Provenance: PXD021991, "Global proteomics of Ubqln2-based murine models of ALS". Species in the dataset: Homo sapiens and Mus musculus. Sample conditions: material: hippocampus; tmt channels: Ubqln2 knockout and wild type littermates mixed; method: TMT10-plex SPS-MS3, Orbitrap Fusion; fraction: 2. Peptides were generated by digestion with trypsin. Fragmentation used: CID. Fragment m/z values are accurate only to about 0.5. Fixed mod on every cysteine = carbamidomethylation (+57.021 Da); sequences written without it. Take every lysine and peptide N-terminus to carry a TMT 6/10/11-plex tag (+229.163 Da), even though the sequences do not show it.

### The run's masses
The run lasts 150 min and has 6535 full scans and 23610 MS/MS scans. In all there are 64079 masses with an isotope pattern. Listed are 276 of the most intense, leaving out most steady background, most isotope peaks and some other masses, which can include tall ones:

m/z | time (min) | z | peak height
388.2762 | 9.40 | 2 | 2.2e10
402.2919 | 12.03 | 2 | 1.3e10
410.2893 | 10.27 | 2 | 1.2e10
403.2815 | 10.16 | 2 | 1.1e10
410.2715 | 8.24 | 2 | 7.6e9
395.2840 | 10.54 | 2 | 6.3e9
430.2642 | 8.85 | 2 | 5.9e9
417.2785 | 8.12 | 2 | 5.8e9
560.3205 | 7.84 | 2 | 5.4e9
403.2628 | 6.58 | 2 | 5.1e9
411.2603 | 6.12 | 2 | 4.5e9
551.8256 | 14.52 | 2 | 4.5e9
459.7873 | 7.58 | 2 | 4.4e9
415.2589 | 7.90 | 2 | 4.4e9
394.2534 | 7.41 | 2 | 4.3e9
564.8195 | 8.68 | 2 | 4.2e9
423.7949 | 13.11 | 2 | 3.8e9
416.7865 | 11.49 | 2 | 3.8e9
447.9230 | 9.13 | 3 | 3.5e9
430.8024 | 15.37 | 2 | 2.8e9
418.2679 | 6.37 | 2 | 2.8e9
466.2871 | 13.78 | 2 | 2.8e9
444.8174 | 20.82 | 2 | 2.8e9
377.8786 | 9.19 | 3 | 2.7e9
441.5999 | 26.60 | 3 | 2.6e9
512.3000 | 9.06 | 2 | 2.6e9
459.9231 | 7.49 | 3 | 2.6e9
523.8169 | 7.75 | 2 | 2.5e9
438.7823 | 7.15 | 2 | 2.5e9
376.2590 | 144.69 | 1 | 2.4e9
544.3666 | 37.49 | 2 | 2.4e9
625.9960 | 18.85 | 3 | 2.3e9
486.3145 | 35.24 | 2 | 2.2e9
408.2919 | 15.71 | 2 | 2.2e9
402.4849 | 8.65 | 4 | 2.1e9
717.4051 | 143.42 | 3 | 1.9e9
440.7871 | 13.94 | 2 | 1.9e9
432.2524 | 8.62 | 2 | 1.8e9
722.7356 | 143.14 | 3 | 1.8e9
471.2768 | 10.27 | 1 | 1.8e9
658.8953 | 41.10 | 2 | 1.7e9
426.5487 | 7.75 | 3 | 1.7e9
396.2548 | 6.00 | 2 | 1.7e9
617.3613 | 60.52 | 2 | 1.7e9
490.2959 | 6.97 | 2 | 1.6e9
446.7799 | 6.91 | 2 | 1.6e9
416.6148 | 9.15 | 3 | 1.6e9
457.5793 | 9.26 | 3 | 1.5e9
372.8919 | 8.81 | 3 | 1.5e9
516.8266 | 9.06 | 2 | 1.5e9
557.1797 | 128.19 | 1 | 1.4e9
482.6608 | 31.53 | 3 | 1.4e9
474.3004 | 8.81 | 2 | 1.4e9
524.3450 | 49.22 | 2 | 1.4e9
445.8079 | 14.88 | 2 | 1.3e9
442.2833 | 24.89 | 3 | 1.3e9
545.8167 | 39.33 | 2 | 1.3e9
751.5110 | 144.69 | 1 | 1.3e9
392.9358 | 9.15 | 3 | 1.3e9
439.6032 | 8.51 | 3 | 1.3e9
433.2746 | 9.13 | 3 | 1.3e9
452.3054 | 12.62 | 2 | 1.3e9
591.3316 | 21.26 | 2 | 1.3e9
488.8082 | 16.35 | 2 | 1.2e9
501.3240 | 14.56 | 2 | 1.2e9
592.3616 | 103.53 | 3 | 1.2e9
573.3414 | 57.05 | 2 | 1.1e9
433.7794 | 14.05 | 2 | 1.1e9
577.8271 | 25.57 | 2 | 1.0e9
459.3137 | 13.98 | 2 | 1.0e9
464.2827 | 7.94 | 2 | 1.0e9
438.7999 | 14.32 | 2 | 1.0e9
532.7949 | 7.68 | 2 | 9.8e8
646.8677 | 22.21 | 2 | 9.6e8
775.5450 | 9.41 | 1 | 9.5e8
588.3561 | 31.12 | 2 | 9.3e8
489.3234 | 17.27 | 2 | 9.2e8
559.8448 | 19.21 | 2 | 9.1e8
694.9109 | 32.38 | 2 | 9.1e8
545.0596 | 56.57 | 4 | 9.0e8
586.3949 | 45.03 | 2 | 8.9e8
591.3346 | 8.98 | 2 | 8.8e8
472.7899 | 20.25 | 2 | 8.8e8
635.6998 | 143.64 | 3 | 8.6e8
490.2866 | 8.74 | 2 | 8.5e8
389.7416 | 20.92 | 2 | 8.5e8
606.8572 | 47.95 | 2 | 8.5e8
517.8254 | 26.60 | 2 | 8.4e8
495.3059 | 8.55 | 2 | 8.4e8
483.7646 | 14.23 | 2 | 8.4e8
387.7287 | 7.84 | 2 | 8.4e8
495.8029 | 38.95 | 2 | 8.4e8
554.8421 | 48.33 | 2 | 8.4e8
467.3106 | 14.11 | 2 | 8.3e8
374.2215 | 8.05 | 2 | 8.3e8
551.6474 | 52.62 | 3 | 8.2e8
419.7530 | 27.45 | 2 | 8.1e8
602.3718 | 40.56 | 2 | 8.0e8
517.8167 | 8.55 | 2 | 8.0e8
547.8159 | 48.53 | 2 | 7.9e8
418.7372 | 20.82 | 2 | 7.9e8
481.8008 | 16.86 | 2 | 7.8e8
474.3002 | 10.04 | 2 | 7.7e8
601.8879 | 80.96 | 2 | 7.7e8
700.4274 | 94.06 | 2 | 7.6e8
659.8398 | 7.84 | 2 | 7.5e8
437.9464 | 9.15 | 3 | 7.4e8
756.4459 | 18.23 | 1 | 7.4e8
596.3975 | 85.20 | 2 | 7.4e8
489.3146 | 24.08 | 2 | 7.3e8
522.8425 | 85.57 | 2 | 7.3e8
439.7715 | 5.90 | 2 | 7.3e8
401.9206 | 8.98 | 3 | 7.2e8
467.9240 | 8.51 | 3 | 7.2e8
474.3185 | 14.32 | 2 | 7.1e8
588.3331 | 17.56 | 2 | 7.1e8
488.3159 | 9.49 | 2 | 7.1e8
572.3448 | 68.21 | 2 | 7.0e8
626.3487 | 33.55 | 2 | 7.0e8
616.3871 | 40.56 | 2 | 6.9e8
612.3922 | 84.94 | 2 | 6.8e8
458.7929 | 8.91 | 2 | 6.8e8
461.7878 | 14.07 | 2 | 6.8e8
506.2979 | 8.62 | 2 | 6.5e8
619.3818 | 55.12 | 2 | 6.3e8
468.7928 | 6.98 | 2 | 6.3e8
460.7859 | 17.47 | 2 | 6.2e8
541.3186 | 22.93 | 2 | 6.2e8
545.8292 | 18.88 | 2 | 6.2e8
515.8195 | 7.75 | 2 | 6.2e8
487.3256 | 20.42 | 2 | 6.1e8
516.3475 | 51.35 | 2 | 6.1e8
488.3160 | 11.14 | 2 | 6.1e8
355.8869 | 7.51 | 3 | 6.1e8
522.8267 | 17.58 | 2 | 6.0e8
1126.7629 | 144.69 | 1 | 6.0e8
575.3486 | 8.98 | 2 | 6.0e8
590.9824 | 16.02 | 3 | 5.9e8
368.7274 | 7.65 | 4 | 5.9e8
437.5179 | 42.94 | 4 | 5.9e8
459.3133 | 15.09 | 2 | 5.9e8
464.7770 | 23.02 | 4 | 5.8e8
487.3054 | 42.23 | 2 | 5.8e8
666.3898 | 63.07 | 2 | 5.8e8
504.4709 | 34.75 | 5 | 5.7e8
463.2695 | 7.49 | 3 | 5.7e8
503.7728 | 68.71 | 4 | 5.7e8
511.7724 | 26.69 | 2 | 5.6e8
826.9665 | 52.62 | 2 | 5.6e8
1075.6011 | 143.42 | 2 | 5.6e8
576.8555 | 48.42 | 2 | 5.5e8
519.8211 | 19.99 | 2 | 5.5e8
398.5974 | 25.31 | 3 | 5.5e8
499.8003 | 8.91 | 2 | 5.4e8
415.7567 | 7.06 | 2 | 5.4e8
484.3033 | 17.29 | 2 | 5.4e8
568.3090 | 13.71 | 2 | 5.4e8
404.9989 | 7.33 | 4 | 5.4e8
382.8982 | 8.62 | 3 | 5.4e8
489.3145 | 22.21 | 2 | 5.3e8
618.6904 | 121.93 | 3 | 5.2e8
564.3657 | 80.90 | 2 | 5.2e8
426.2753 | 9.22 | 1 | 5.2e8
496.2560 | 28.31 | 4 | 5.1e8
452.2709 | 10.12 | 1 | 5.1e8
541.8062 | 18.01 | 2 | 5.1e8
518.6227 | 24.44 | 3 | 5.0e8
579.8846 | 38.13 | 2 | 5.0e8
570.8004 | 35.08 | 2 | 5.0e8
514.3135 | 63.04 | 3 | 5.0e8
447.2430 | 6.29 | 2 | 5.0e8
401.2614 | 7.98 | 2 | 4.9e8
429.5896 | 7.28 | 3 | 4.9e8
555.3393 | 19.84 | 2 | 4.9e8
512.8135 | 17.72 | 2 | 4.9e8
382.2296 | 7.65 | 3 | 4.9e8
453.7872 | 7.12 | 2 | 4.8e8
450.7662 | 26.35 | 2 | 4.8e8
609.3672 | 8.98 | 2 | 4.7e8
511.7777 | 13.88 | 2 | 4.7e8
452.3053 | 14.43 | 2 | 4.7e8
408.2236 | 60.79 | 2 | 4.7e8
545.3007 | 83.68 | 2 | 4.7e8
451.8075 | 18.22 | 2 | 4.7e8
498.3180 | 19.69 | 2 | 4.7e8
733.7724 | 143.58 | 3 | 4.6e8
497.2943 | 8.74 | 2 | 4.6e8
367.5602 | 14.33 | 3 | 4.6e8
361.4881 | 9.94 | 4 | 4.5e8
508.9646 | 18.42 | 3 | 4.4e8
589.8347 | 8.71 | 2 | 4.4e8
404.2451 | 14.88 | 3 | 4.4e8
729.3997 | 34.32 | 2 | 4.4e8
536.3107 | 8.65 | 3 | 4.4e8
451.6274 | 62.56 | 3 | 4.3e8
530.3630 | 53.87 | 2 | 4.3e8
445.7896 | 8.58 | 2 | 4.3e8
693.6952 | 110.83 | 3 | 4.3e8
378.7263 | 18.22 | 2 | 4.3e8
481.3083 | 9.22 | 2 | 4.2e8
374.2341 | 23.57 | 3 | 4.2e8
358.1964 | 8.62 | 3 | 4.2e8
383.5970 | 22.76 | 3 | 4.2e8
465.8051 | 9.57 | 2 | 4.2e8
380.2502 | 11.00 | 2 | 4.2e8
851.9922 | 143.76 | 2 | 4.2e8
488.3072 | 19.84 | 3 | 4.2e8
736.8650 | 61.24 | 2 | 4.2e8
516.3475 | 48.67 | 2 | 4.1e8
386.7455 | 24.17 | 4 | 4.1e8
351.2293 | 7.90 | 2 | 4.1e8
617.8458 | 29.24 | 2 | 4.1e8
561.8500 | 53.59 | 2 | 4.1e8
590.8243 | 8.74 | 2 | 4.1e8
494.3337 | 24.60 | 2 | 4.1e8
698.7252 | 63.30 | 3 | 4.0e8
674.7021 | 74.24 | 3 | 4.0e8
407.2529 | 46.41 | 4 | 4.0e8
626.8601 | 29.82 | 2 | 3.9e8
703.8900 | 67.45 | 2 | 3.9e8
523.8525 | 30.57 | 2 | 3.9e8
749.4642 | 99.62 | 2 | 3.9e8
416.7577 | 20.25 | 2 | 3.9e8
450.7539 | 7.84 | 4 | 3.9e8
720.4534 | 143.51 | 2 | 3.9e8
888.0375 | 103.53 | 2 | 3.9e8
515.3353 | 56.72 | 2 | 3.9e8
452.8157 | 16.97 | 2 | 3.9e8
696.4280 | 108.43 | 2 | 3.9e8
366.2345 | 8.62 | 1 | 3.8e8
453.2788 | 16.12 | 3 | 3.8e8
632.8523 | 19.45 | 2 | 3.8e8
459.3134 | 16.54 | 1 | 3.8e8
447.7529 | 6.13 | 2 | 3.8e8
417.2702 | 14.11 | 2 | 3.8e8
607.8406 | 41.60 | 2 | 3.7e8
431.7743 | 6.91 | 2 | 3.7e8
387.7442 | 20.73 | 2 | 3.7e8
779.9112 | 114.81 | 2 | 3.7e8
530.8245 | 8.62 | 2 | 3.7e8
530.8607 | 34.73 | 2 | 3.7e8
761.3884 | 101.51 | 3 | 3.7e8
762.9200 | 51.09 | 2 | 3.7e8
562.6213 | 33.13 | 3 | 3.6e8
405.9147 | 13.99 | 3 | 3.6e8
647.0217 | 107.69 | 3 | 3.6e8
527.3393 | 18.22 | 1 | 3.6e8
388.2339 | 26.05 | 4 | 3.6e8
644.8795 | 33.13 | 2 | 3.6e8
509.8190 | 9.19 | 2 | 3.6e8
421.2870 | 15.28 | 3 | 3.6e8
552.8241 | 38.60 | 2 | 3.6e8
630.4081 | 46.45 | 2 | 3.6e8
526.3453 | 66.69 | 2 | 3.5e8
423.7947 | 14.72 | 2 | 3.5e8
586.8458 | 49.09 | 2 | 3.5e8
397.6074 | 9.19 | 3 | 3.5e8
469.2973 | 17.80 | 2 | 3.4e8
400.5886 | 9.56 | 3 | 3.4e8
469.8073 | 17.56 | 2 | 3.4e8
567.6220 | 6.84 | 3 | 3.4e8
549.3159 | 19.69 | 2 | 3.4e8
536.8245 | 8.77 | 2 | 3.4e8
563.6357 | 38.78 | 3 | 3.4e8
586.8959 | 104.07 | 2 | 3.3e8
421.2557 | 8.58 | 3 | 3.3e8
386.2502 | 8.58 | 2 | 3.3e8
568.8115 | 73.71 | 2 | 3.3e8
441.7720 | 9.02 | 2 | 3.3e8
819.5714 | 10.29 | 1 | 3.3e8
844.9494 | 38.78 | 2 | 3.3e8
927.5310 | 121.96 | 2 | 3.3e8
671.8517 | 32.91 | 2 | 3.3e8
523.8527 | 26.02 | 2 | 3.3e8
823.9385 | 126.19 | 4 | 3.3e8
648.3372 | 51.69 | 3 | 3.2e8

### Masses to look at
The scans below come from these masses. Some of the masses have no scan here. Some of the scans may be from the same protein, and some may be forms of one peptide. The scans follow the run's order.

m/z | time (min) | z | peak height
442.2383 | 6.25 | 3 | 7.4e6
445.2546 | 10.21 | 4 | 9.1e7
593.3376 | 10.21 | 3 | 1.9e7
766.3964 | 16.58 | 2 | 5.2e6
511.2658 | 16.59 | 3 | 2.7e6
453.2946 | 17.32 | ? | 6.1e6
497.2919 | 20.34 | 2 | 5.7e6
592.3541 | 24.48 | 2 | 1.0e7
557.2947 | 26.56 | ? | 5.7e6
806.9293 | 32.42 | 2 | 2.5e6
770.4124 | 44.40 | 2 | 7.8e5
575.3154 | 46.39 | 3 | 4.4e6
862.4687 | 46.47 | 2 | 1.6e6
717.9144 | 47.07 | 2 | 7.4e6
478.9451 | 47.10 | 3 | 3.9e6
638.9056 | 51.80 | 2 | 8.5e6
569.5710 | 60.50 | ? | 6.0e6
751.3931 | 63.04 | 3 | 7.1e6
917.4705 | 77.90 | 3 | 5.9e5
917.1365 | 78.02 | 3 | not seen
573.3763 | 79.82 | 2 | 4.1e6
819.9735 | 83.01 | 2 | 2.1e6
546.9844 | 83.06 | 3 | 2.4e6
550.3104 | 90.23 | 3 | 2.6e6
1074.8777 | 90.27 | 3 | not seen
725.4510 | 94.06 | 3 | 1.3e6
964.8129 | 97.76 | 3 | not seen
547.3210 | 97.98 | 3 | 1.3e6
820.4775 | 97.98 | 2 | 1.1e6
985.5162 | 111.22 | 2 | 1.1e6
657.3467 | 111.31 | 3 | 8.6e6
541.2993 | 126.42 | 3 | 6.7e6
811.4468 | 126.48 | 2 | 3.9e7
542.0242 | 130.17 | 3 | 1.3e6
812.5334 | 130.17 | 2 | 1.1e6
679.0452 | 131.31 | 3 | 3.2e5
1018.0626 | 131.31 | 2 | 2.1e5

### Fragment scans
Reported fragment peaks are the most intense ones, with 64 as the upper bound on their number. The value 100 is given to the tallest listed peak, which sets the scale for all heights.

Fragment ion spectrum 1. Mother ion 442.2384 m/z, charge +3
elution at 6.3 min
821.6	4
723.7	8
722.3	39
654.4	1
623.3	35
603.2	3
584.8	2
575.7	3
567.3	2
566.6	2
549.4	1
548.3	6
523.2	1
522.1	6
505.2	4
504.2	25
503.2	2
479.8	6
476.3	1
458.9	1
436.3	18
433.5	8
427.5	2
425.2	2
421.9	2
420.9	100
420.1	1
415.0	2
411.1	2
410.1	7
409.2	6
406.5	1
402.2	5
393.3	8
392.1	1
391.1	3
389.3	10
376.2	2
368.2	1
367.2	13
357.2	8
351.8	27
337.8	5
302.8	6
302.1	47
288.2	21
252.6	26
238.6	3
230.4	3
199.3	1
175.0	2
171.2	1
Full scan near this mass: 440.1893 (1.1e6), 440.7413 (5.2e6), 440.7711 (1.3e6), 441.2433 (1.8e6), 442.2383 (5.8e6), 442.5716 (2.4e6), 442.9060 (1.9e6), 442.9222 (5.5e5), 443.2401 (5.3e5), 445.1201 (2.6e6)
Peak identities: 391.1 -> y3 | 522.1 -> y4 | 623.3 -> y5 | 722.3 -> y6 | 821.6 -> y7 | 479.8 -> y8++ | 367.2 -> b1 | 504.2 -> b2 | 603.2 -> b3 | 302.1 -> b3++ | 351.8 -> b4++ | 575.7 -> b8++ | 393.3 -> b5-H2O++ | 252.6 -> b2++ or y4-H2O++ | 436.3 -> precursor-H2O+++ | 368.2 -> b1 M+1 | 523.2 -> y4 M+1
Proposed peptides:
- HHVVTMSER, 0.99

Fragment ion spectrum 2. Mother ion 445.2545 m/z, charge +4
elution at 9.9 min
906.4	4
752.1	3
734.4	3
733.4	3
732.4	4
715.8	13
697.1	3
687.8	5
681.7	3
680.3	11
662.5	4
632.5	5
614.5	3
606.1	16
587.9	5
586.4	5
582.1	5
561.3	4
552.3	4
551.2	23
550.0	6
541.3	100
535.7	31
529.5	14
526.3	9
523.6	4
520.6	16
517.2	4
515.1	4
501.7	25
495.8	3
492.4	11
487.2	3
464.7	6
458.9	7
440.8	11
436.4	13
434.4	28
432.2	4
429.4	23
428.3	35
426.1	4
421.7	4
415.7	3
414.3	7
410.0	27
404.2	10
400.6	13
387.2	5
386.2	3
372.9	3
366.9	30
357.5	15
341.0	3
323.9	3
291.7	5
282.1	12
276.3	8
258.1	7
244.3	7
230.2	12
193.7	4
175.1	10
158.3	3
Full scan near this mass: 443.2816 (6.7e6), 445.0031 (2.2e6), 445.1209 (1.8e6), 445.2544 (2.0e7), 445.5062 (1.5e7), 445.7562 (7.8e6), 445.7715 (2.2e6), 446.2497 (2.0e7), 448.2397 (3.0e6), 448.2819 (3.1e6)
Peak identities: 175.1 -> y1 | 404.2 -> y3 | 551.2 -> y4 | 680.3 -> y5 | 906.4 -> y7 | 632.5 -> y8++ | 366.9 -> b5+++ | 410.0 -> b6+++ | 501.7 -> b8+++ | 535.7 -> b9+++ | 440.8 -> precursor-H2O++++ | 552.3 -> y4 M+1
Proposed peptides:
- REKPEEFQTR, 0.99

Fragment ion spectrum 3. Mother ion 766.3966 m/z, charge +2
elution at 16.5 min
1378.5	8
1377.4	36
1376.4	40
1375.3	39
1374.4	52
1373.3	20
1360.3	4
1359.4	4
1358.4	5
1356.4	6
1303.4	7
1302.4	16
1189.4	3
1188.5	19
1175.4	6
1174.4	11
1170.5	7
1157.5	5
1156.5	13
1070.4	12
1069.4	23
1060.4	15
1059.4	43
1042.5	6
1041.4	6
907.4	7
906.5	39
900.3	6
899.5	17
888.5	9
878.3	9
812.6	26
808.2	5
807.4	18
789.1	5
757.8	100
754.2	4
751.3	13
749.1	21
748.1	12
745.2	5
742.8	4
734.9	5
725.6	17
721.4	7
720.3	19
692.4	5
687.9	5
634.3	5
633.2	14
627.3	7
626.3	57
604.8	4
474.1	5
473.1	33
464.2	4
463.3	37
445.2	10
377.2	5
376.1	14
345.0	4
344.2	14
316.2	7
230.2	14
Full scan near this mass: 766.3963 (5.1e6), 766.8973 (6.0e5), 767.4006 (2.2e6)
Peak identities: 376.1 -> y1 | 463.3 -> y2 | 626.3 -> y3 | 725.6 -> y4 | 812.6 -> y5 | 899.5 -> y6 | 1059.4 -> y7 | 1188.5 -> y8 | 344.2 -> b1 | 473.1 -> b2 | 633.2 -> b3 | 720.3 -> b4 | 807.4 -> b5 | 906.5 -> b6 | 1069.4 -> b7 | 1156.5 -> b8 | 1042.5 -> y7-NH3 | 1170.5 -> y8-H2O | 888.5 -> b6-H2O | 316.2 -> a1 | 878.3 -> a6 | 445.2 -> a2 or y2-H2O | 757.8 -> precursor-H2O++ | 377.2 -> y1 M+1 | 464.2 -> y2 M+1 | 474.1 -> b2 M+1 | 627.3 -> y3 M+1 | 634.3 -> b3 M+1 | 721.4 -> b4 M+1 | 808.2 -> b5 M+1 | 900.3 -> y6 M+1 | 907.4 -> b6 M+1 | 1060.4 -> y7 M+1 | 1070.4 -> b7 M+1 | 1157.5 -> b8 M+1 | 1189.4 -> y8 M+1
Proposed peptides:
- NECSSVYSK, 0.99

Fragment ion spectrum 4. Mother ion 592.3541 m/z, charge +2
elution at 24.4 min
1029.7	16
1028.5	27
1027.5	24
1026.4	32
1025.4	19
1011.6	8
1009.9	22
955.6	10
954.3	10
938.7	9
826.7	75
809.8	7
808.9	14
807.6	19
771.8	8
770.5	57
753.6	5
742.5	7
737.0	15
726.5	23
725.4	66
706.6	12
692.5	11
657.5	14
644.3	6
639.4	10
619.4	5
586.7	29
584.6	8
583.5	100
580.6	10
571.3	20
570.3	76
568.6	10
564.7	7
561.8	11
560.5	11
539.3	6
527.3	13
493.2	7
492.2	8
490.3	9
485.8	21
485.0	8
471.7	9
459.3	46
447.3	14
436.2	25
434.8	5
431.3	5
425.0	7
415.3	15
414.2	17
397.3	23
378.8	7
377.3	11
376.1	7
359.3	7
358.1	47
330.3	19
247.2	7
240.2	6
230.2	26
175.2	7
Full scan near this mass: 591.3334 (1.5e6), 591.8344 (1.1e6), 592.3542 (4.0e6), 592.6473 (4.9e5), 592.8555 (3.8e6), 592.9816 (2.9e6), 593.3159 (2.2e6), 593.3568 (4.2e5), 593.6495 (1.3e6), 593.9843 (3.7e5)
Peak identities: 175.2 -> y1 | 414.2 -> y4 | 527.3 -> y5 | 725.4 -> y7 | 826.7 -> y8 | 358.1 -> b1 | 459.3 -> b2 | 657.5 -> b4 | 770.5 -> b5 | 938.7 -> b7 | 397.3 -> y4-NH3 | 539.3 -> b3-NH3 | 639.4 -> b4-H2O | 330.3 -> a1 | 431.3 -> a2 | 742.5 -> a5 | 583.5 -> precursor-H2O++ | 359.3 -> b1 M+1 | 726.5 -> y7 M+1
Proposed peptides:
- QTPTLPAAR, 0.99

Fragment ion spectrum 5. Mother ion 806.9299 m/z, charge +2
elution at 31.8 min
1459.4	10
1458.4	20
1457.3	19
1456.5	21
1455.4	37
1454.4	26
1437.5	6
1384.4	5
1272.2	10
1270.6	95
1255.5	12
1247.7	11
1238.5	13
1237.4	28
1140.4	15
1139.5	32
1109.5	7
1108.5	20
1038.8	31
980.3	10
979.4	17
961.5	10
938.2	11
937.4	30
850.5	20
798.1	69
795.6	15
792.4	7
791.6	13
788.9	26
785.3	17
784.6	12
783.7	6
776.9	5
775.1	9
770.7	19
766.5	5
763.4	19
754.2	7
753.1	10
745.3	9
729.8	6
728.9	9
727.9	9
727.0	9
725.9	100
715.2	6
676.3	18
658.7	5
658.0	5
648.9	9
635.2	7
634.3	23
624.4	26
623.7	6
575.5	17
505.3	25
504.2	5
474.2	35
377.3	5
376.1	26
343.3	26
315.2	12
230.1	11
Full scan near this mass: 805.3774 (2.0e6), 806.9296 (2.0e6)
Peak identities: 376.1 -> y1 | 505.3 -> y2 | 634.3 -> y3 | 937.4 -> y6 | 1038.8 -> y7 | 1139.5 -> y8 | 1270.6 -> y9 | 343.3 -> b1 | 474.2 -> b2 | 575.5 -> b3 | 676.3 -> b4 | 979.4 -> b7 | 1108.5 -> b8 | 1237.4 -> b9 | 961.5 -> b7-H2O | 315.2 -> a1 | 745.3 -> b5-H2O or y4-H2O | 763.4 -> y4 or b5 | 850.5 -> b6 or y5 | 798.1 -> precursor-H2O++ | 377.3 -> y1 M+1 | 635.2 -> y3 M+1 | 980.3 -> b7 M+1 | 1109.5 -> b8 M+1 | 1140.4 -> y8 M+1 | 1238.5 -> b9 M+1
Proposed peptides:
- IMTTSSEEEK, 0.99

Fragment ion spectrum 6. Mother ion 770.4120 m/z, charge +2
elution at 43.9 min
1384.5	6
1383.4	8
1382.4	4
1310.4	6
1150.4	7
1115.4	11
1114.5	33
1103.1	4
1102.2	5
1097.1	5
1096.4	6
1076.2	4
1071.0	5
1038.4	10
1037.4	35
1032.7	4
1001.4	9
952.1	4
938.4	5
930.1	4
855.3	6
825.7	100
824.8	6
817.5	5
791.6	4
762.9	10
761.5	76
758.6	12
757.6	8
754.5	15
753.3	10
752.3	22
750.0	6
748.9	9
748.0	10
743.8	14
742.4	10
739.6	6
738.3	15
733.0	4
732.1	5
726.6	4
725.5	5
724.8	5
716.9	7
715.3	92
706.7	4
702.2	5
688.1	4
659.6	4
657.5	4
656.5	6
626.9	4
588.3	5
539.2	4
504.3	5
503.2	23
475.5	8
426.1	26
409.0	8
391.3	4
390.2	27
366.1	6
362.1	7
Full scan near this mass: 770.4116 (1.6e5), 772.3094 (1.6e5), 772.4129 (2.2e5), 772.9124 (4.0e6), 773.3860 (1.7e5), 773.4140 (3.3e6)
Peak identities: 426.1 -> y4 | 539.2 -> y5 | 1037.4 -> y10 | 1150.4 -> y11 | 390.2 -> b1 | 503.2 -> b2 | 715.3 -> b4 | 1001.4 -> b7 | 1114.5 -> b8 | 1096.4 -> b8-H2O | 362.1 -> a1 | 761.5 -> precursor-H2O++ | 391.3 -> b1 M+1 | 504.3 -> b2 M+1 | 1038.4 -> y10 M+1 | 1115.4 -> b8 M+1
Proposed peptides:
- CLPDGQTLPPGR, 0.90

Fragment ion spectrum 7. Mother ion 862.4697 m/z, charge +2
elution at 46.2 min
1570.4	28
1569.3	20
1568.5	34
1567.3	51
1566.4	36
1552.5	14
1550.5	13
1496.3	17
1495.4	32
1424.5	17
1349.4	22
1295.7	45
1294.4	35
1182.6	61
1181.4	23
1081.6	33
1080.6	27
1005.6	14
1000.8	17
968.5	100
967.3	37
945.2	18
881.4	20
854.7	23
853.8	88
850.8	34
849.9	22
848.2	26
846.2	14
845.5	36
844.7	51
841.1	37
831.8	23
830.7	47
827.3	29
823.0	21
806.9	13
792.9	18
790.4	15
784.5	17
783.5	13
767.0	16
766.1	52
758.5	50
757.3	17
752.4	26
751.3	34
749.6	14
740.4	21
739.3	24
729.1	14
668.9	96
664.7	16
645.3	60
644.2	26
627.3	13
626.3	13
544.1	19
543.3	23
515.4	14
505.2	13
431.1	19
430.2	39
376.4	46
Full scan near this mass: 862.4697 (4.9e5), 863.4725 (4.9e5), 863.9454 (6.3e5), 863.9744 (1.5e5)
Peak identities: 376.4 -> y1 | 751.3 -> y4 | 967.3 -> y6 | 1080.6 -> y7 | 1181.4 -> y8 | 1294.4 -> y9 | 430.2 -> b2 | 543.3 -> b3 | 644.2 -> b4 | 757.3 -> b5 | 626.3 -> b4-H2O | 739.3 -> b5-H2O | 515.4 -> a3 | 853.8 -> precursor-H2O++
Proposed peptides:
- AELTISESCQK, 0.99

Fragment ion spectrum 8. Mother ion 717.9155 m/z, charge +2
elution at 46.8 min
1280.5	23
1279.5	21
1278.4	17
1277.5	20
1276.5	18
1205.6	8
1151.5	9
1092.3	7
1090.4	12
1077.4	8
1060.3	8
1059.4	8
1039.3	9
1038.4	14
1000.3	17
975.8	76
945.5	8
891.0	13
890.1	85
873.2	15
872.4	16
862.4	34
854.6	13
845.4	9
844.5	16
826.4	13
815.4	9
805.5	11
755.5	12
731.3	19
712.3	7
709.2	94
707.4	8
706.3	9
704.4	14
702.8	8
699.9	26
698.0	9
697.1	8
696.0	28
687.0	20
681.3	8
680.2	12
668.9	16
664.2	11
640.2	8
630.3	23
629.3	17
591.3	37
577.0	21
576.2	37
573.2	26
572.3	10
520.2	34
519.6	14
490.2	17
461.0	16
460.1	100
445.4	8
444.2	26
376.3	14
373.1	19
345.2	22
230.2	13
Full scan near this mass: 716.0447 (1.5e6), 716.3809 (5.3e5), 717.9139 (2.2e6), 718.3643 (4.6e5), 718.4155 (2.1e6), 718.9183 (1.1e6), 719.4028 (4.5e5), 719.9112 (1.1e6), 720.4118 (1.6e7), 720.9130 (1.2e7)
Peak identities: 376.3 -> y1 | 490.2 -> y2 | 591.3 -> y3 | 704.4 -> y4 | 805.5 -> y5 | 862.4 -> y6 | 1090.4 -> y8 | 345.2 -> b1 | 460.1 -> b2 | 573.2 -> b3 | 630.3 -> b4 | 731.3 -> b5 | 945.5 -> b7 | 1059.4 -> b8 | 826.4 -> b6-H2O | 844.5 -> b6 or y6-H2O | 709.2 -> precursor-H2O++ | 461.0 -> b2 M+1
Proposed peptides:
- DDLGTITNK, 0.99

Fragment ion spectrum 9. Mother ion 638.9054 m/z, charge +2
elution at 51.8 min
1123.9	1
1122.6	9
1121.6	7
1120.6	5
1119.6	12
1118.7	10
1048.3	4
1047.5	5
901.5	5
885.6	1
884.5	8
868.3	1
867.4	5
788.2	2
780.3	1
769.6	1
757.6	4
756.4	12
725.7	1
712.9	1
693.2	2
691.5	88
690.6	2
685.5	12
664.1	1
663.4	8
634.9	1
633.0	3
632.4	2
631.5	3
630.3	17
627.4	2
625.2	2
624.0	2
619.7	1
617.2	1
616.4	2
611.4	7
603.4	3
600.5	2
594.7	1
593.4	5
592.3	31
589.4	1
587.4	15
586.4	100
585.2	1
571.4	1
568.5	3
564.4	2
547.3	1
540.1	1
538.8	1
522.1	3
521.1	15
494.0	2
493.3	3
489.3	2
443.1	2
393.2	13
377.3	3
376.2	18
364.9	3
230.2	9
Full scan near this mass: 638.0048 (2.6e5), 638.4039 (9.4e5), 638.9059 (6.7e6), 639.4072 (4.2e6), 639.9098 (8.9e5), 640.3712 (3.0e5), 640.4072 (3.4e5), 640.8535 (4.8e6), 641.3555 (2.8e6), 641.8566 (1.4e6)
Peak identities: 376.2 -> y1 | 489.3 -> y2 | 586.4 -> y3 | 685.5 -> y4 | 756.4 -> y5 | 884.5 -> y6 | 393.2 -> b1 | 521.1 -> b2 | 592.3 -> b3 | 691.5 -> b4 | 901.5 -> b6 | 493.3 -> a2 | 564.4 -> a3 | 663.4 -> a4 | 377.3 -> y1 M+1 | 522.1 -> b2 M+1 | 587.4 -> y3 M+1 | 593.4 -> b3 M+1 | 885.6 -> y6 M+1
Proposed peptides:
- YQAVPLK, 0.99

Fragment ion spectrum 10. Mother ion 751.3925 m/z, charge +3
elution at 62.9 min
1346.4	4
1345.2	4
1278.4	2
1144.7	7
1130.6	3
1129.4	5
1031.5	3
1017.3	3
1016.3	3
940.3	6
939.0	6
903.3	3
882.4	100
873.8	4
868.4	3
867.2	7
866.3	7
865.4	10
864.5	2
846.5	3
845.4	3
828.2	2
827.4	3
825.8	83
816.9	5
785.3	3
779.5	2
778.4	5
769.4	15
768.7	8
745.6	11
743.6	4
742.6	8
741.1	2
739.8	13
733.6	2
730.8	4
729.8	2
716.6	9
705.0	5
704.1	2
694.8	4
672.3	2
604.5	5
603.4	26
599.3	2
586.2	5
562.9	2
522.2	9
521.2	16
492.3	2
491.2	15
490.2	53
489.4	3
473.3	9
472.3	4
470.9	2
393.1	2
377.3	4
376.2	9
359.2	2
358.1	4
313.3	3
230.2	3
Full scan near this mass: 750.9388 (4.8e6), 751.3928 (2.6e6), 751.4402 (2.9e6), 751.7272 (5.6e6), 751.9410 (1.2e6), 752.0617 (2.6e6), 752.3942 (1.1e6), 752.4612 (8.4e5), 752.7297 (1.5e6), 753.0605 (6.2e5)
Peak identities: 376.2 -> y1 | 490.2 -> y2 | 603.4 -> y3 | 716.6 -> y4 | 845.4 -> y5 | 393.1 -> b1 | 521.2 -> b2 | 778.4 -> b4 | 865.4 -> b5 | 825.8 -> b12++ | 882.4 -> b13++ | 939.0 -> b14++ | 472.3 -> y2-H2O | 473.3 -> y2-NH3 | 1031.5 -> b7-H2O | 745.6 -> precursor-H2O+++ | 491.2 -> y2 M+1 | 604.5 -> y3 M+1 | 779.5 -> b4 M+1 | 866.3 -> b5 M+1
Proposed peptides:
- YQPCSPSTQEELINK, 0.99

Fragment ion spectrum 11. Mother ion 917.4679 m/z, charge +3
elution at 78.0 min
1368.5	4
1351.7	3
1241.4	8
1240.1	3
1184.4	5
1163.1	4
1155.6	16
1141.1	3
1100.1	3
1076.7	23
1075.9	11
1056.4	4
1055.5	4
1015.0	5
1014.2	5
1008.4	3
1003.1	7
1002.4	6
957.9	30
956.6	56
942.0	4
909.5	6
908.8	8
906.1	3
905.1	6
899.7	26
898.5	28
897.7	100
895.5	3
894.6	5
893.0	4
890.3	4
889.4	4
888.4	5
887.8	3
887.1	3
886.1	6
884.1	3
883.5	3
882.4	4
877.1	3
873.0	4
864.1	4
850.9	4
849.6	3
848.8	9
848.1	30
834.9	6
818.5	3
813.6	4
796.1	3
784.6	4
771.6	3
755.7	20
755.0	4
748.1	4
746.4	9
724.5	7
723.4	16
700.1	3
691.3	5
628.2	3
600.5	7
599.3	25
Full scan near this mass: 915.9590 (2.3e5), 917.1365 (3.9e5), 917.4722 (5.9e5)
Peak identities: 599.3 -> y5 | 746.4 -> y6 | 956.6 -> y8 | 1055.5 -> y9 | 723.4 -> b4 | 755.7 -> b11++ | 848.1 -> b13++ | 897.7 -> b14++ | 1075.9 -> b17++ | 848.8 -> y15-H2O++ | 724.5 -> b4 M+1
Proposed peptides:
- ENLHPQSSCVQGQVPIFPETPR isolated at M+1, 0.65
- ENLHPQSSCVQGQ[Deamidated]VPIFPETPR, 0.10
- ENLHPQSSCVQ[Deamidated]GQVPIFPETPR, 0.05
- EN[Deamidated]LHPQSSCVQGQVPIFPETPR, 0.05
- none of these, 0.15

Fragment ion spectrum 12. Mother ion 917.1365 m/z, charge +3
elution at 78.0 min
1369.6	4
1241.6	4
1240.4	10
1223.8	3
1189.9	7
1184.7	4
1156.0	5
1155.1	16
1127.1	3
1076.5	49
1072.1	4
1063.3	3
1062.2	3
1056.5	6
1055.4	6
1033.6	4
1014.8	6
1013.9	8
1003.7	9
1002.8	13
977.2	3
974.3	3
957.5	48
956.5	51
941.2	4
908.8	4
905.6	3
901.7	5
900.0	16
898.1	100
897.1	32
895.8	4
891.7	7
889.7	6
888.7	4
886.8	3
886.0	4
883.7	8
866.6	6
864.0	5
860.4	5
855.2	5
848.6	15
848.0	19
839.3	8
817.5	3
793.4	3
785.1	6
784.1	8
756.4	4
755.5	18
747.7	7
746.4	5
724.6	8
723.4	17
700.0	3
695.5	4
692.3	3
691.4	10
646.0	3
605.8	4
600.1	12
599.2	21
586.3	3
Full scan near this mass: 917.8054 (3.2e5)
Peak identities: 599.2 -> y5 | 956.5 -> y8 | 1055.4 -> y9 | 1240.4 -> y11 | 586.3 -> b3 | 723.4 -> b4 | 691.4 -> b10++ | 755.5 -> b11++ | 848.0 -> b13++ | 897.1 -> b14++ | 1002.8 -> b16++
Proposed peptides:
- ENLHPQSSCVQGQVPIFPETPR, 0.90

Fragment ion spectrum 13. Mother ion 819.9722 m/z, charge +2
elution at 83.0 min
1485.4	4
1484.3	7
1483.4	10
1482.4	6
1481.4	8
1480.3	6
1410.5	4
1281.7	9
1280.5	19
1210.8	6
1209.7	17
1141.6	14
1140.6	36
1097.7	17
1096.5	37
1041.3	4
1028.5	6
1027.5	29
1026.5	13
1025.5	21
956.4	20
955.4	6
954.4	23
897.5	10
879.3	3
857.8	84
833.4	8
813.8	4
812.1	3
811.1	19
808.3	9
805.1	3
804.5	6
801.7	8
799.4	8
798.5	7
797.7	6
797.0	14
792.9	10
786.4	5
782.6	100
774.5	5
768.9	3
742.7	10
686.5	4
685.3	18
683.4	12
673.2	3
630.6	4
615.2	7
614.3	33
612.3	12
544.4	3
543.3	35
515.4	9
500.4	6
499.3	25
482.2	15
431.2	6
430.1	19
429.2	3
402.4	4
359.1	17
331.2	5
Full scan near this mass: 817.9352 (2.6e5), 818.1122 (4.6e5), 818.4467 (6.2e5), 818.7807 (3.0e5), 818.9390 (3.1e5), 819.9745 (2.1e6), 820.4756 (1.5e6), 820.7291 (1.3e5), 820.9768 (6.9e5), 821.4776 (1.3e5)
Peak identities: 499.3 -> y4 | 612.3 -> y5 | 683.4 -> y6 | 782.6 -> y7 | 897.5 -> y8 | 954.4 -> y9 | 1025.5 -> y10 | 1096.5 -> y11 | 1209.7 -> y12 | 1280.5 -> y13 | 359.1 -> b1 | 430.1 -> b2 | 543.3 -> b3 | 614.3 -> b4 | 685.3 -> b5 | 956.4 -> b8 | 1027.5 -> b9 | 1140.6 -> b10 | 482.2 -> y4-NH3 | 331.2 -> a1 | 811.1 -> precursor-H2O++ | 431.2 -> b2 M+1 | 500.4 -> y4 M+1 | 544.4 -> b3 M+1 | 615.2 -> b4 M+1 | 955.4 -> y9 M+1 | 1026.5 -> y10 M+1 | 1028.5 -> b9 M+1 | 1097.7 -> y11 M+1 | 1141.6 -> b10 M+1 | 1210.8 -> y12 M+1 | 1281.7 -> y13 M+1
Proposed peptides:
- EALAAGDVALPQVR, 0.99

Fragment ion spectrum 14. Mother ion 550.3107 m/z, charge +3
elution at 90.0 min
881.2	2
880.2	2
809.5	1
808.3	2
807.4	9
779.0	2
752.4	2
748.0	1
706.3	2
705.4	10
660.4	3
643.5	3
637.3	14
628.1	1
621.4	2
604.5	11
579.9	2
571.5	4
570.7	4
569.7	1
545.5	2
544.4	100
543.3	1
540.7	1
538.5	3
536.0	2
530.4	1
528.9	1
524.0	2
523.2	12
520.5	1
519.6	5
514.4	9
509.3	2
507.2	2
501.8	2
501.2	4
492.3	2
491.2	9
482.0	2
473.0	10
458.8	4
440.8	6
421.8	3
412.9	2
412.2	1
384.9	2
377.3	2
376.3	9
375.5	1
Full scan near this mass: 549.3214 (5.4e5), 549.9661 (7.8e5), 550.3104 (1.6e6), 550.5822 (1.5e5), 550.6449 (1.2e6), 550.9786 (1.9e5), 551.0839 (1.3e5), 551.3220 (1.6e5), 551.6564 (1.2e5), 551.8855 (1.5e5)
Peak identities: 376.3 -> y1 | 491.2 -> y2 | 604.5 -> y3 | 705.4 -> y4 | 421.8 -> y5++ | 660.4 -> b4 | 807.4 -> b5 | 473.0 -> b6++ | 523.2 -> b7++ | 637.3 -> b9++ | 514.4 -> b7-H2O++ | 544.4 -> precursor-H2O+++ | 377.3 -> y1 M+1 | 492.3 -> y2 M+1 | 706.3 -> y4 M+1 | 808.3 -> b5 M+1
Proposed peptides:
- VEAMFHTLDK, 0.99

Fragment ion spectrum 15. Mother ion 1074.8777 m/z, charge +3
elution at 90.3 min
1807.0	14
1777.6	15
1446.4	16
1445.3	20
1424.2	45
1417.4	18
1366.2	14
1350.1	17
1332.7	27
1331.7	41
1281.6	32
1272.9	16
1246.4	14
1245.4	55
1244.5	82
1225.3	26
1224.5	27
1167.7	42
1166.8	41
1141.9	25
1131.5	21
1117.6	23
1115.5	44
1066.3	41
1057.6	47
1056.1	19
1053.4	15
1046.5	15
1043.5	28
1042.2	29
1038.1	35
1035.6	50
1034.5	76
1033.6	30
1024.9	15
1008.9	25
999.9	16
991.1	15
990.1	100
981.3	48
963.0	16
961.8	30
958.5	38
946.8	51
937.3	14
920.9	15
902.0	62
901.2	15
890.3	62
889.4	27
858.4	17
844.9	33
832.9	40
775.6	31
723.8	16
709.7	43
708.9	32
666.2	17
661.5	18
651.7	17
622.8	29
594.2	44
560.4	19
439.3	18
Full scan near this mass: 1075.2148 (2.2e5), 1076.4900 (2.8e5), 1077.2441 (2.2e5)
Peak identities: 560.4 -> y3 | 661.5 -> y4 | 775.6 -> y5 | 890.3 -> y6 | 1244.5 -> y9 | 622.8 -> y9++ | 1331.7 -> y10 | 666.2 -> y10++ | 723.8 -> y11++ | 958.5 -> b4 | 594.2 -> b6++ | 651.7 -> b7++ | 1417.4 -> b8 | 709.7 -> b8++ | 832.9 -> b10++ | 1777.6 -> b11 | 889.4 -> b11++ | 946.8 -> b12++ | 990.1 -> b13++ | 1131.5 -> b15++ | 1166.8 -> b16++ | 1224.5 -> b17++ | 1281.6 -> b18++ | 1424.2 -> b21++ | 937.3 -> b12-H2O++ | 1245.4 -> y9 M+1 | 1332.7 -> y10 M+1
Proposed peptides:
- KLEENDDDSCLNSPWADNTALK, 0.99

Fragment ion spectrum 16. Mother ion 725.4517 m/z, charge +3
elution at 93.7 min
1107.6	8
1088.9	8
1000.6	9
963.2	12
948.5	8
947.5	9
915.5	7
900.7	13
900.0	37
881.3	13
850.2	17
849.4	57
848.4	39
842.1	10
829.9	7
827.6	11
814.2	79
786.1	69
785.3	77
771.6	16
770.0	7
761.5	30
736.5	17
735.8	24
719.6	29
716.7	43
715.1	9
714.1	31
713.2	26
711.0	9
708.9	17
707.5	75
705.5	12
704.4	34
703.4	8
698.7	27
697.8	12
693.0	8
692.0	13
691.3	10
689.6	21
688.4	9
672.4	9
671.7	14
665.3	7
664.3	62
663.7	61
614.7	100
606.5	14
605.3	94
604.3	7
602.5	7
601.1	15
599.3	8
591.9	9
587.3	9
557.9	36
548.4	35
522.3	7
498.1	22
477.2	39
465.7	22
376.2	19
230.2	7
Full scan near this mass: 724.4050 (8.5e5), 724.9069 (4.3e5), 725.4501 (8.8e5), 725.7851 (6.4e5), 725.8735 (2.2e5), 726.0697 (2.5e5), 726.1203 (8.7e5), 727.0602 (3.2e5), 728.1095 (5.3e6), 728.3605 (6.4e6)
Peak identities: 376.2 -> y1 | 477.2 -> y2 | 548.4 -> y3 | 605.3 -> y4 | 704.4 -> y5 | 761.5 -> y6 | 848.4 -> y7 | 947.5 -> y8 | 557.9 -> b6++ | 614.7 -> b7++ | 664.3 -> b8++ | 707.5 -> b9++ | 785.3 -> b11++ | 814.2 -> b12++ | 849.4 -> b13++ | 900.0 -> b14++ | 587.3 -> b1 or y4-H2O | 735.8 -> b10++ or y13-H2O++ | 719.6 -> precursor-H2O+++ | 606.5 -> y4 M+1 | 705.5 -> y5 M+1
Proposed peptides:
- KVEDLALVSGVGATK, 0.99

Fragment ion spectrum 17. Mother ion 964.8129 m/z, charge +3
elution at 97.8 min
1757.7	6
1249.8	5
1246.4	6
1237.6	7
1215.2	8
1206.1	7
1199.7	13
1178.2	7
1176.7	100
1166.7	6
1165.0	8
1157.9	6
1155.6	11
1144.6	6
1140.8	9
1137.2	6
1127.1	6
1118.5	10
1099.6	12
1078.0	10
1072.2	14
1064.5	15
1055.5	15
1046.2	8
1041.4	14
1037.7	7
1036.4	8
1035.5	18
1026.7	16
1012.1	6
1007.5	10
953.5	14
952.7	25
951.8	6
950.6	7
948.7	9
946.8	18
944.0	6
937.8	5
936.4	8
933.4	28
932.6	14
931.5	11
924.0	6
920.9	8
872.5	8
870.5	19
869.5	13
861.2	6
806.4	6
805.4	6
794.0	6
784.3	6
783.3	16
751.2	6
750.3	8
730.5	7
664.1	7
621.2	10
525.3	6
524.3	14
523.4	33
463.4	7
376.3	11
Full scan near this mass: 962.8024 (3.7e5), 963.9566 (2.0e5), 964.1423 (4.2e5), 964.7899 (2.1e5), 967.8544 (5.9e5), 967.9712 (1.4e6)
Peak identities: 376.3 -> y1 | 750.3 -> y5 | 1007.5 -> y7 | 783.3 -> y12++ | 869.5 -> y14++ | 1012.1 -> y17++ | 1055.5 -> y18++ | 870.5 -> b6 | 1155.6 -> b9 | 1757.7 -> b15 | 1072.2 -> b18++ | 1165.0 -> b20++ | 1118.5 -> y8-NH3
Proposed peptides:
- ILLVDSPGMGDGEDEQQEEGTSK, 0.90

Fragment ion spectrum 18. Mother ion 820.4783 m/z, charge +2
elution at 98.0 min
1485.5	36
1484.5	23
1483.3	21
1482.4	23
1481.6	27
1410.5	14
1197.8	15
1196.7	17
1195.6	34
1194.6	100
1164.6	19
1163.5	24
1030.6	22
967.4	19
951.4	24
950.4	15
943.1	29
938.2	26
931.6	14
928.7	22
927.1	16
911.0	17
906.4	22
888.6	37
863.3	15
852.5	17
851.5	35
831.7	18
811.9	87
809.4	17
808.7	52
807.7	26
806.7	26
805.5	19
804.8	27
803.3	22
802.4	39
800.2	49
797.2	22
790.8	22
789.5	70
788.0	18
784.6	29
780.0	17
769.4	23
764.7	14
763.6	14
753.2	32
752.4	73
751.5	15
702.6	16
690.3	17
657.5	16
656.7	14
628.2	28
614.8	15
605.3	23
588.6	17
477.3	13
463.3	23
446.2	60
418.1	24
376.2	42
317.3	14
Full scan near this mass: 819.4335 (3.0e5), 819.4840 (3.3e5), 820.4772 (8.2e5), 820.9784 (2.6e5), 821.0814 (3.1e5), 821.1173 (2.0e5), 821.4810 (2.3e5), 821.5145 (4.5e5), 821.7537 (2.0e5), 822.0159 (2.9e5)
Peak identities: 376.2 -> y1 | 477.3 -> y2 | 605.3 -> y3 | 752.4 -> y4 | 851.5 -> y5 | 950.4 -> y6 | 1194.6 -> y8 | 317.3 -> b1 | 446.2 -> b2 | 690.3 -> b4 | 789.5 -> b5 | 888.6 -> b6 | 1163.5 -> b8 | 418.1 -> a2 | 811.9 -> precursor-H2O++ | 852.5 -> y5 M+1 | 1164.6 -> b8 M+1 | 1195.6 -> y8 M+1
Proposed peptides:
- SEPFVVFQTK, 0.99

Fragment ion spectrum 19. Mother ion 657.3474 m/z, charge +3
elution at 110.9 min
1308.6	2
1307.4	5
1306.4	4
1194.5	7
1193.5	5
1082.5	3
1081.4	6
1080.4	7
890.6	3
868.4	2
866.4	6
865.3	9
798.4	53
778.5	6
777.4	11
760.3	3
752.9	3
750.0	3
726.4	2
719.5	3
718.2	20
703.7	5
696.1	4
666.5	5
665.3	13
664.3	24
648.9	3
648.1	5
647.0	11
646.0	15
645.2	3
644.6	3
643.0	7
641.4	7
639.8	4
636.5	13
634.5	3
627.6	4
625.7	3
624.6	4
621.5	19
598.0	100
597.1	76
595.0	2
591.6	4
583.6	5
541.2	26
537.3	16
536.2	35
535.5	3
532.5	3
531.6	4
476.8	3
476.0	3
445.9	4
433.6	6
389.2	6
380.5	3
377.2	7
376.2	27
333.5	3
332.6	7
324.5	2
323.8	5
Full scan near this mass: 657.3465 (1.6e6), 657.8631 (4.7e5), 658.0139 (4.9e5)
Peak identities: 376.2 -> y1 | 536.2 -> y2 | 664.3 -> y3 | 332.6 -> y3++ | 777.4 -> y4 | 890.6 -> y5 | 718.2 -> b4 | 865.3 -> b5 | 1080.4 -> b7 | 541.2 -> b7++ | 1193.5 -> b8 | 597.1 -> b8++ | 798.4 -> b11++ | 760.3 -> y4-NH3 | 377.2 -> y1 M+1 | 537.3 -> y2 M+1 | 665.3 -> y3 M+1 | 778.5 -> y4 M+1 | 866.4 -> b5 M+1
Proposed peptides:
- NDCVFSQLLQCK, 0.99

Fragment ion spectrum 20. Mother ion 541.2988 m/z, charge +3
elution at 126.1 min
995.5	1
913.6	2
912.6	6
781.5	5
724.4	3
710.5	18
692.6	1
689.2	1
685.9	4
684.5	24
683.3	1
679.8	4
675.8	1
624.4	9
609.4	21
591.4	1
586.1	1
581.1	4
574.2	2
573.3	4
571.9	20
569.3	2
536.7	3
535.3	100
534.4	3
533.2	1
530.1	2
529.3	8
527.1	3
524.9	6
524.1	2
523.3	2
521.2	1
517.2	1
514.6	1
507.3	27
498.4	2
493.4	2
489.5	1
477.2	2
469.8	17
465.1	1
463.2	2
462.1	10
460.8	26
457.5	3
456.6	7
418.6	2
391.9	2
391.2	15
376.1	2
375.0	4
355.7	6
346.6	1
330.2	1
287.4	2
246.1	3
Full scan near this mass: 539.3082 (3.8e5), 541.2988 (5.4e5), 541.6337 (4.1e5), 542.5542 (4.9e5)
Peak identities: 246.1 -> y2 | 375.0 -> y3 | 609.4 -> y5 | 710.5 -> y6 | 355.7 -> y6++ | 469.8 -> y8++ | 684.5 -> b4 | 781.5 -> b5 | 912.6 -> b6 | 507.3 -> b7++ | 581.1 -> b8++ | 624.4 -> b9++ | 724.4 -> b11++ | 460.8 -> y8-H2O++ | 498.4 -> b7-H2O++ | 571.9 -> b8-H2O++ | 535.3 -> precursor-H2O+++ | 913.6 -> b6 M+1
Proposed peptides:
- IILDPMTFSEAR, 0.99

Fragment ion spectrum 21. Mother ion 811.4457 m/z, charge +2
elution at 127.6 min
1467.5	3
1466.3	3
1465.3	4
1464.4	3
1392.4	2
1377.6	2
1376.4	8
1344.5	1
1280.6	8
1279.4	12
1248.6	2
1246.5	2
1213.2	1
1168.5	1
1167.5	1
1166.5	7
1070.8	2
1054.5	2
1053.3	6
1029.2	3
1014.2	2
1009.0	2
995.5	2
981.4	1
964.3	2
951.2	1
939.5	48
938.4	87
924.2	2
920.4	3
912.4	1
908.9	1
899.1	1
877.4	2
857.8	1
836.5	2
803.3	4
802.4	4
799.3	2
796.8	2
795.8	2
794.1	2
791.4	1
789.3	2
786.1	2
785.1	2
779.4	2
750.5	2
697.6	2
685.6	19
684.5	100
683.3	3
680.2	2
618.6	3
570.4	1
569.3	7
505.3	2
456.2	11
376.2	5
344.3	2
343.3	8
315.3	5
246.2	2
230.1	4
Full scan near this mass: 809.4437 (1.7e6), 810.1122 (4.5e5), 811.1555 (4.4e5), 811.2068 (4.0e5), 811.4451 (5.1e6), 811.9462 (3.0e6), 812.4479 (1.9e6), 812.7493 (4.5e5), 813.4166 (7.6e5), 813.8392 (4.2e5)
Peak identities: 938.4 -> y8 | 1053.3 -> y9 | 1166.5 -> y10 | 1279.4 -> y11 | 343.3 -> b1 | 456.2 -> b2 | 569.3 -> b3 | 684.5 -> b4 | 920.4 -> y8-H2O | 315.3 -> a1 | 802.4 -> precursor-H2O++ | 570.4 -> b3 M+1 | 685.6 -> b4 M+1 | 939.5 -> y8 M+1 | 1054.5 -> y9 M+1 | 1167.5 -> y10 M+1 | 1280.6 -> y11 M+1
Proposed peptides:
- IILDPMTFSEAR, 0.99

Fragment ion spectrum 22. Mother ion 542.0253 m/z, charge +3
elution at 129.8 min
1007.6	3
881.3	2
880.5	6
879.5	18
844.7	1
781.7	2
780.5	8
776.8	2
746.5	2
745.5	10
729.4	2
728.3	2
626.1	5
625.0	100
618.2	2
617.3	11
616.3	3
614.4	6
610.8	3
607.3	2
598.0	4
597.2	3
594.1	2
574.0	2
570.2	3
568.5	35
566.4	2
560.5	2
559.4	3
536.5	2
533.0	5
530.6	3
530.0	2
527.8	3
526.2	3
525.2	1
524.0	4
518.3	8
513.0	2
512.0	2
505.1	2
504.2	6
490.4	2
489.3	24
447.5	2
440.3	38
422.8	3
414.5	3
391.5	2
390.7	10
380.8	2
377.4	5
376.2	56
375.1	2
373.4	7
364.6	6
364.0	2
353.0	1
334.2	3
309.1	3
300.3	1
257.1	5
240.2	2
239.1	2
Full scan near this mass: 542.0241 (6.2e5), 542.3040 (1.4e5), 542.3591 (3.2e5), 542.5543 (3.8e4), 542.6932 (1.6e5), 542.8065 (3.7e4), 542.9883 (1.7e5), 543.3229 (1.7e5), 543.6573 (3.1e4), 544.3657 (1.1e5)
Peak identities: 376.2 -> y1 | 489.3 -> y2 | 617.3 -> y3 | 309.1 -> y3++ | 745.5 -> y4 | 422.8 -> y5++ | 527.8 -> y7++ | 780.5 -> b5 | 390.7 -> b5++ | 879.5 -> b6 | 440.3 -> b6++ | 1007.6 -> b7 | 568.5 -> b8++ | 625.0 -> b9++ | 377.4 -> y1 M+1 | 490.4 -> y2 M+1 | 618.2 -> y3 M+1 | 746.5 -> y4 M+1 | 781.7 -> b5 M+1 | 880.5 -> b6 M+1
Proposed peptides:
- LLNPLVQQLK, 0.99

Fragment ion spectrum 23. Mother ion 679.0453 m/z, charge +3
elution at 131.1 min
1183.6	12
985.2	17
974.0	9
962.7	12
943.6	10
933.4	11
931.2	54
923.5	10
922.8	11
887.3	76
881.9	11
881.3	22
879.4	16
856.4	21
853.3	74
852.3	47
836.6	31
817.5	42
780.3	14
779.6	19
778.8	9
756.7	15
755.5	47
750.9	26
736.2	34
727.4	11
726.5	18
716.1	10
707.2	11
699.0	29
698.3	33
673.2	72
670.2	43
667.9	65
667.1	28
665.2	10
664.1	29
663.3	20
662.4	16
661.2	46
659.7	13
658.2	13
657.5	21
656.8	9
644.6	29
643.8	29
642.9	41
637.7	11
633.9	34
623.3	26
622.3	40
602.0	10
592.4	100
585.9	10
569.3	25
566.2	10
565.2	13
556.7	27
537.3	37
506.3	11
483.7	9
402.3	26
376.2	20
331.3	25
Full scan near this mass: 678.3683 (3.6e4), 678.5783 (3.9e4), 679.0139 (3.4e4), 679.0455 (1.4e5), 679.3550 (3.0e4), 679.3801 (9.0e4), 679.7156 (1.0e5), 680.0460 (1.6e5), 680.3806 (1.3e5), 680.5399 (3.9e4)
Peak identities: 331.3 -> y3 | 402.3 -> y4 | 565.2 -> y5 | 622.3 -> y6 | 376.2 -> y7++ | 852.3 -> y8 | 923.5 -> y9 | 569.3 -> b3 | 755.5 -> b4 | 856.4 -> b5 | 1183.6 -> b8 | 592.4 -> b8++ | 642.9 -> b9++ | 736.2 -> b11++ | 817.5 -> b12++ | 853.3 -> b13++ | 931.2 -> b15++ | 633.9 -> b9-H2O++ | 698.3 -> b10-H2O++ | 673.2 -> precursor-H2O+++ | 756.7 -> b4 M+1
Proposed peptides:
- LLLWTQQATEGYAGVR, 0.99

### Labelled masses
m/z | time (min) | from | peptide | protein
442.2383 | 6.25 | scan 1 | HHVVTMSER | Dst
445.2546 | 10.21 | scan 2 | REKPEEFQTR | Ctnna2
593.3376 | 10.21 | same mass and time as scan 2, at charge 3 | REKPEEFQTR | Ctnna2
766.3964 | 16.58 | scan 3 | NECSSVYSK | Dst
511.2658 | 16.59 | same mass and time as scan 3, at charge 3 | NECSSVYSK | Dst
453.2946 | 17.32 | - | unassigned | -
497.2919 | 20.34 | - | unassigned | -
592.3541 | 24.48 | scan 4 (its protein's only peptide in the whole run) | QTPTLPAAR | Phlpp1 (rests on one peptide)
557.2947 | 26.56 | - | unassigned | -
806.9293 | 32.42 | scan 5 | IMTTSSEEEK | Dst
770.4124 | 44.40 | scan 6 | CLPDGQTLPPGR | Grm1
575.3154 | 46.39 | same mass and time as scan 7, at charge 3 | AELTISESCQK | Tmem132e
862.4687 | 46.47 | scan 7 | AELTISESCQK | Tmem132e
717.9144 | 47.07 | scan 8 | DDLGTITNK | Dst
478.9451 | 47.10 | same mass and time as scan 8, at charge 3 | DDLGTITNK | Dst
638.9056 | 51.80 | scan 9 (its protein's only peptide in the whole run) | YQAVPLK | Abcc8 (rests on one peptide)
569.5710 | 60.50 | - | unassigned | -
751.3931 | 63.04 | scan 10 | YQPCSPSTQEELINK | Gfm1
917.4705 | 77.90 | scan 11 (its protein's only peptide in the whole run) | ENLHPQSSCVQGQVPIFPETPR isolated at M+1 (modification uncertain) | Cuedc2 (rests on one peptide)
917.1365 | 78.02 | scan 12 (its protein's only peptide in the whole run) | ENLHPQSSCVQGQVPIFPETPR | Cuedc2 (rests on one peptide)
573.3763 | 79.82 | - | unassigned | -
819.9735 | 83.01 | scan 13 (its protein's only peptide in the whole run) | EALAAGDVALPQVR | Ydjc (rests on one peptide)
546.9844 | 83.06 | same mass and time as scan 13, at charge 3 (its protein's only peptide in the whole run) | EALAAGDVALPQVR | Ydjc (rests on one peptide)
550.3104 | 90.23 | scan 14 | VEAMFHTLDK | Grm1
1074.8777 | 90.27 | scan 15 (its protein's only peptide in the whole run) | KLEENDDDSCLNSPWADNTALK | Cfap298 (rests on one peptide)
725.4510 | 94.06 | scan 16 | KVEDLALVSGVGATK | Eepd1
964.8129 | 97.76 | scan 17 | ILLVDSPGMGDGEDEQQEEGTSK | Gtf3c4
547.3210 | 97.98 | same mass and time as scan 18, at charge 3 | SEPFVVFQTK | Tmem132e
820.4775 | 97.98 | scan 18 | SEPFVVFQTK | Tmem132e
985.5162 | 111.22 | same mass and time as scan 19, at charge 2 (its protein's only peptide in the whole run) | NDCVFSQLLQCK | Ankfy1 (rests on one peptide)
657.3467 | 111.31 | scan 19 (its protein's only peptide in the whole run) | NDCVFSQLLQCK | Ankfy1 (rests on one peptide)
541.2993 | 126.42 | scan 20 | IILDPMTFSEAR | Ctnna2
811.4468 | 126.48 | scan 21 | IILDPMTFSEAR | Ctnna2
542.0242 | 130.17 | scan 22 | LLNPLVQQLK | Wnk2 (or a close relative)
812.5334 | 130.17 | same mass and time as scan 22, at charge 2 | LLNPLVQQLK | Wnk2 (or a close relative)
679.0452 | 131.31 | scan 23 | LLLWTQQATEGYAGVR | Dst
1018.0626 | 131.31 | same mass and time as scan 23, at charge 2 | LLLWTQQATEGYAGVR | Dst

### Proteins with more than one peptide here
- Scans 1, 3, 5, 8 and 23: 5 peptides of Dystonin (Dst, Q91ZU6). These scans cover residues 157-172, 289-297, 478-486, 1120-1128 and 5717-5726 of its 7393 residues.
- Scans 2, 20 and 21: 2 peptides of Catenin alpha-2 (Ctnna2, Q61301). These scans cover residues 287-298 and 919-928 of its 953 residues.
- Scans 6 and 14: 2 peptides of Metabotropic glutamate receptor 1 (Grm1, P97772). These scans cover residues 79-88 and 140-151 of its 1199 residues.
- Scans 7 and 18: 2 peptides of Transmembrane protein 132E (Tmem132e, Q6IEE6). These scans cover residues 76-85 and 787-797 of its 1074 residues.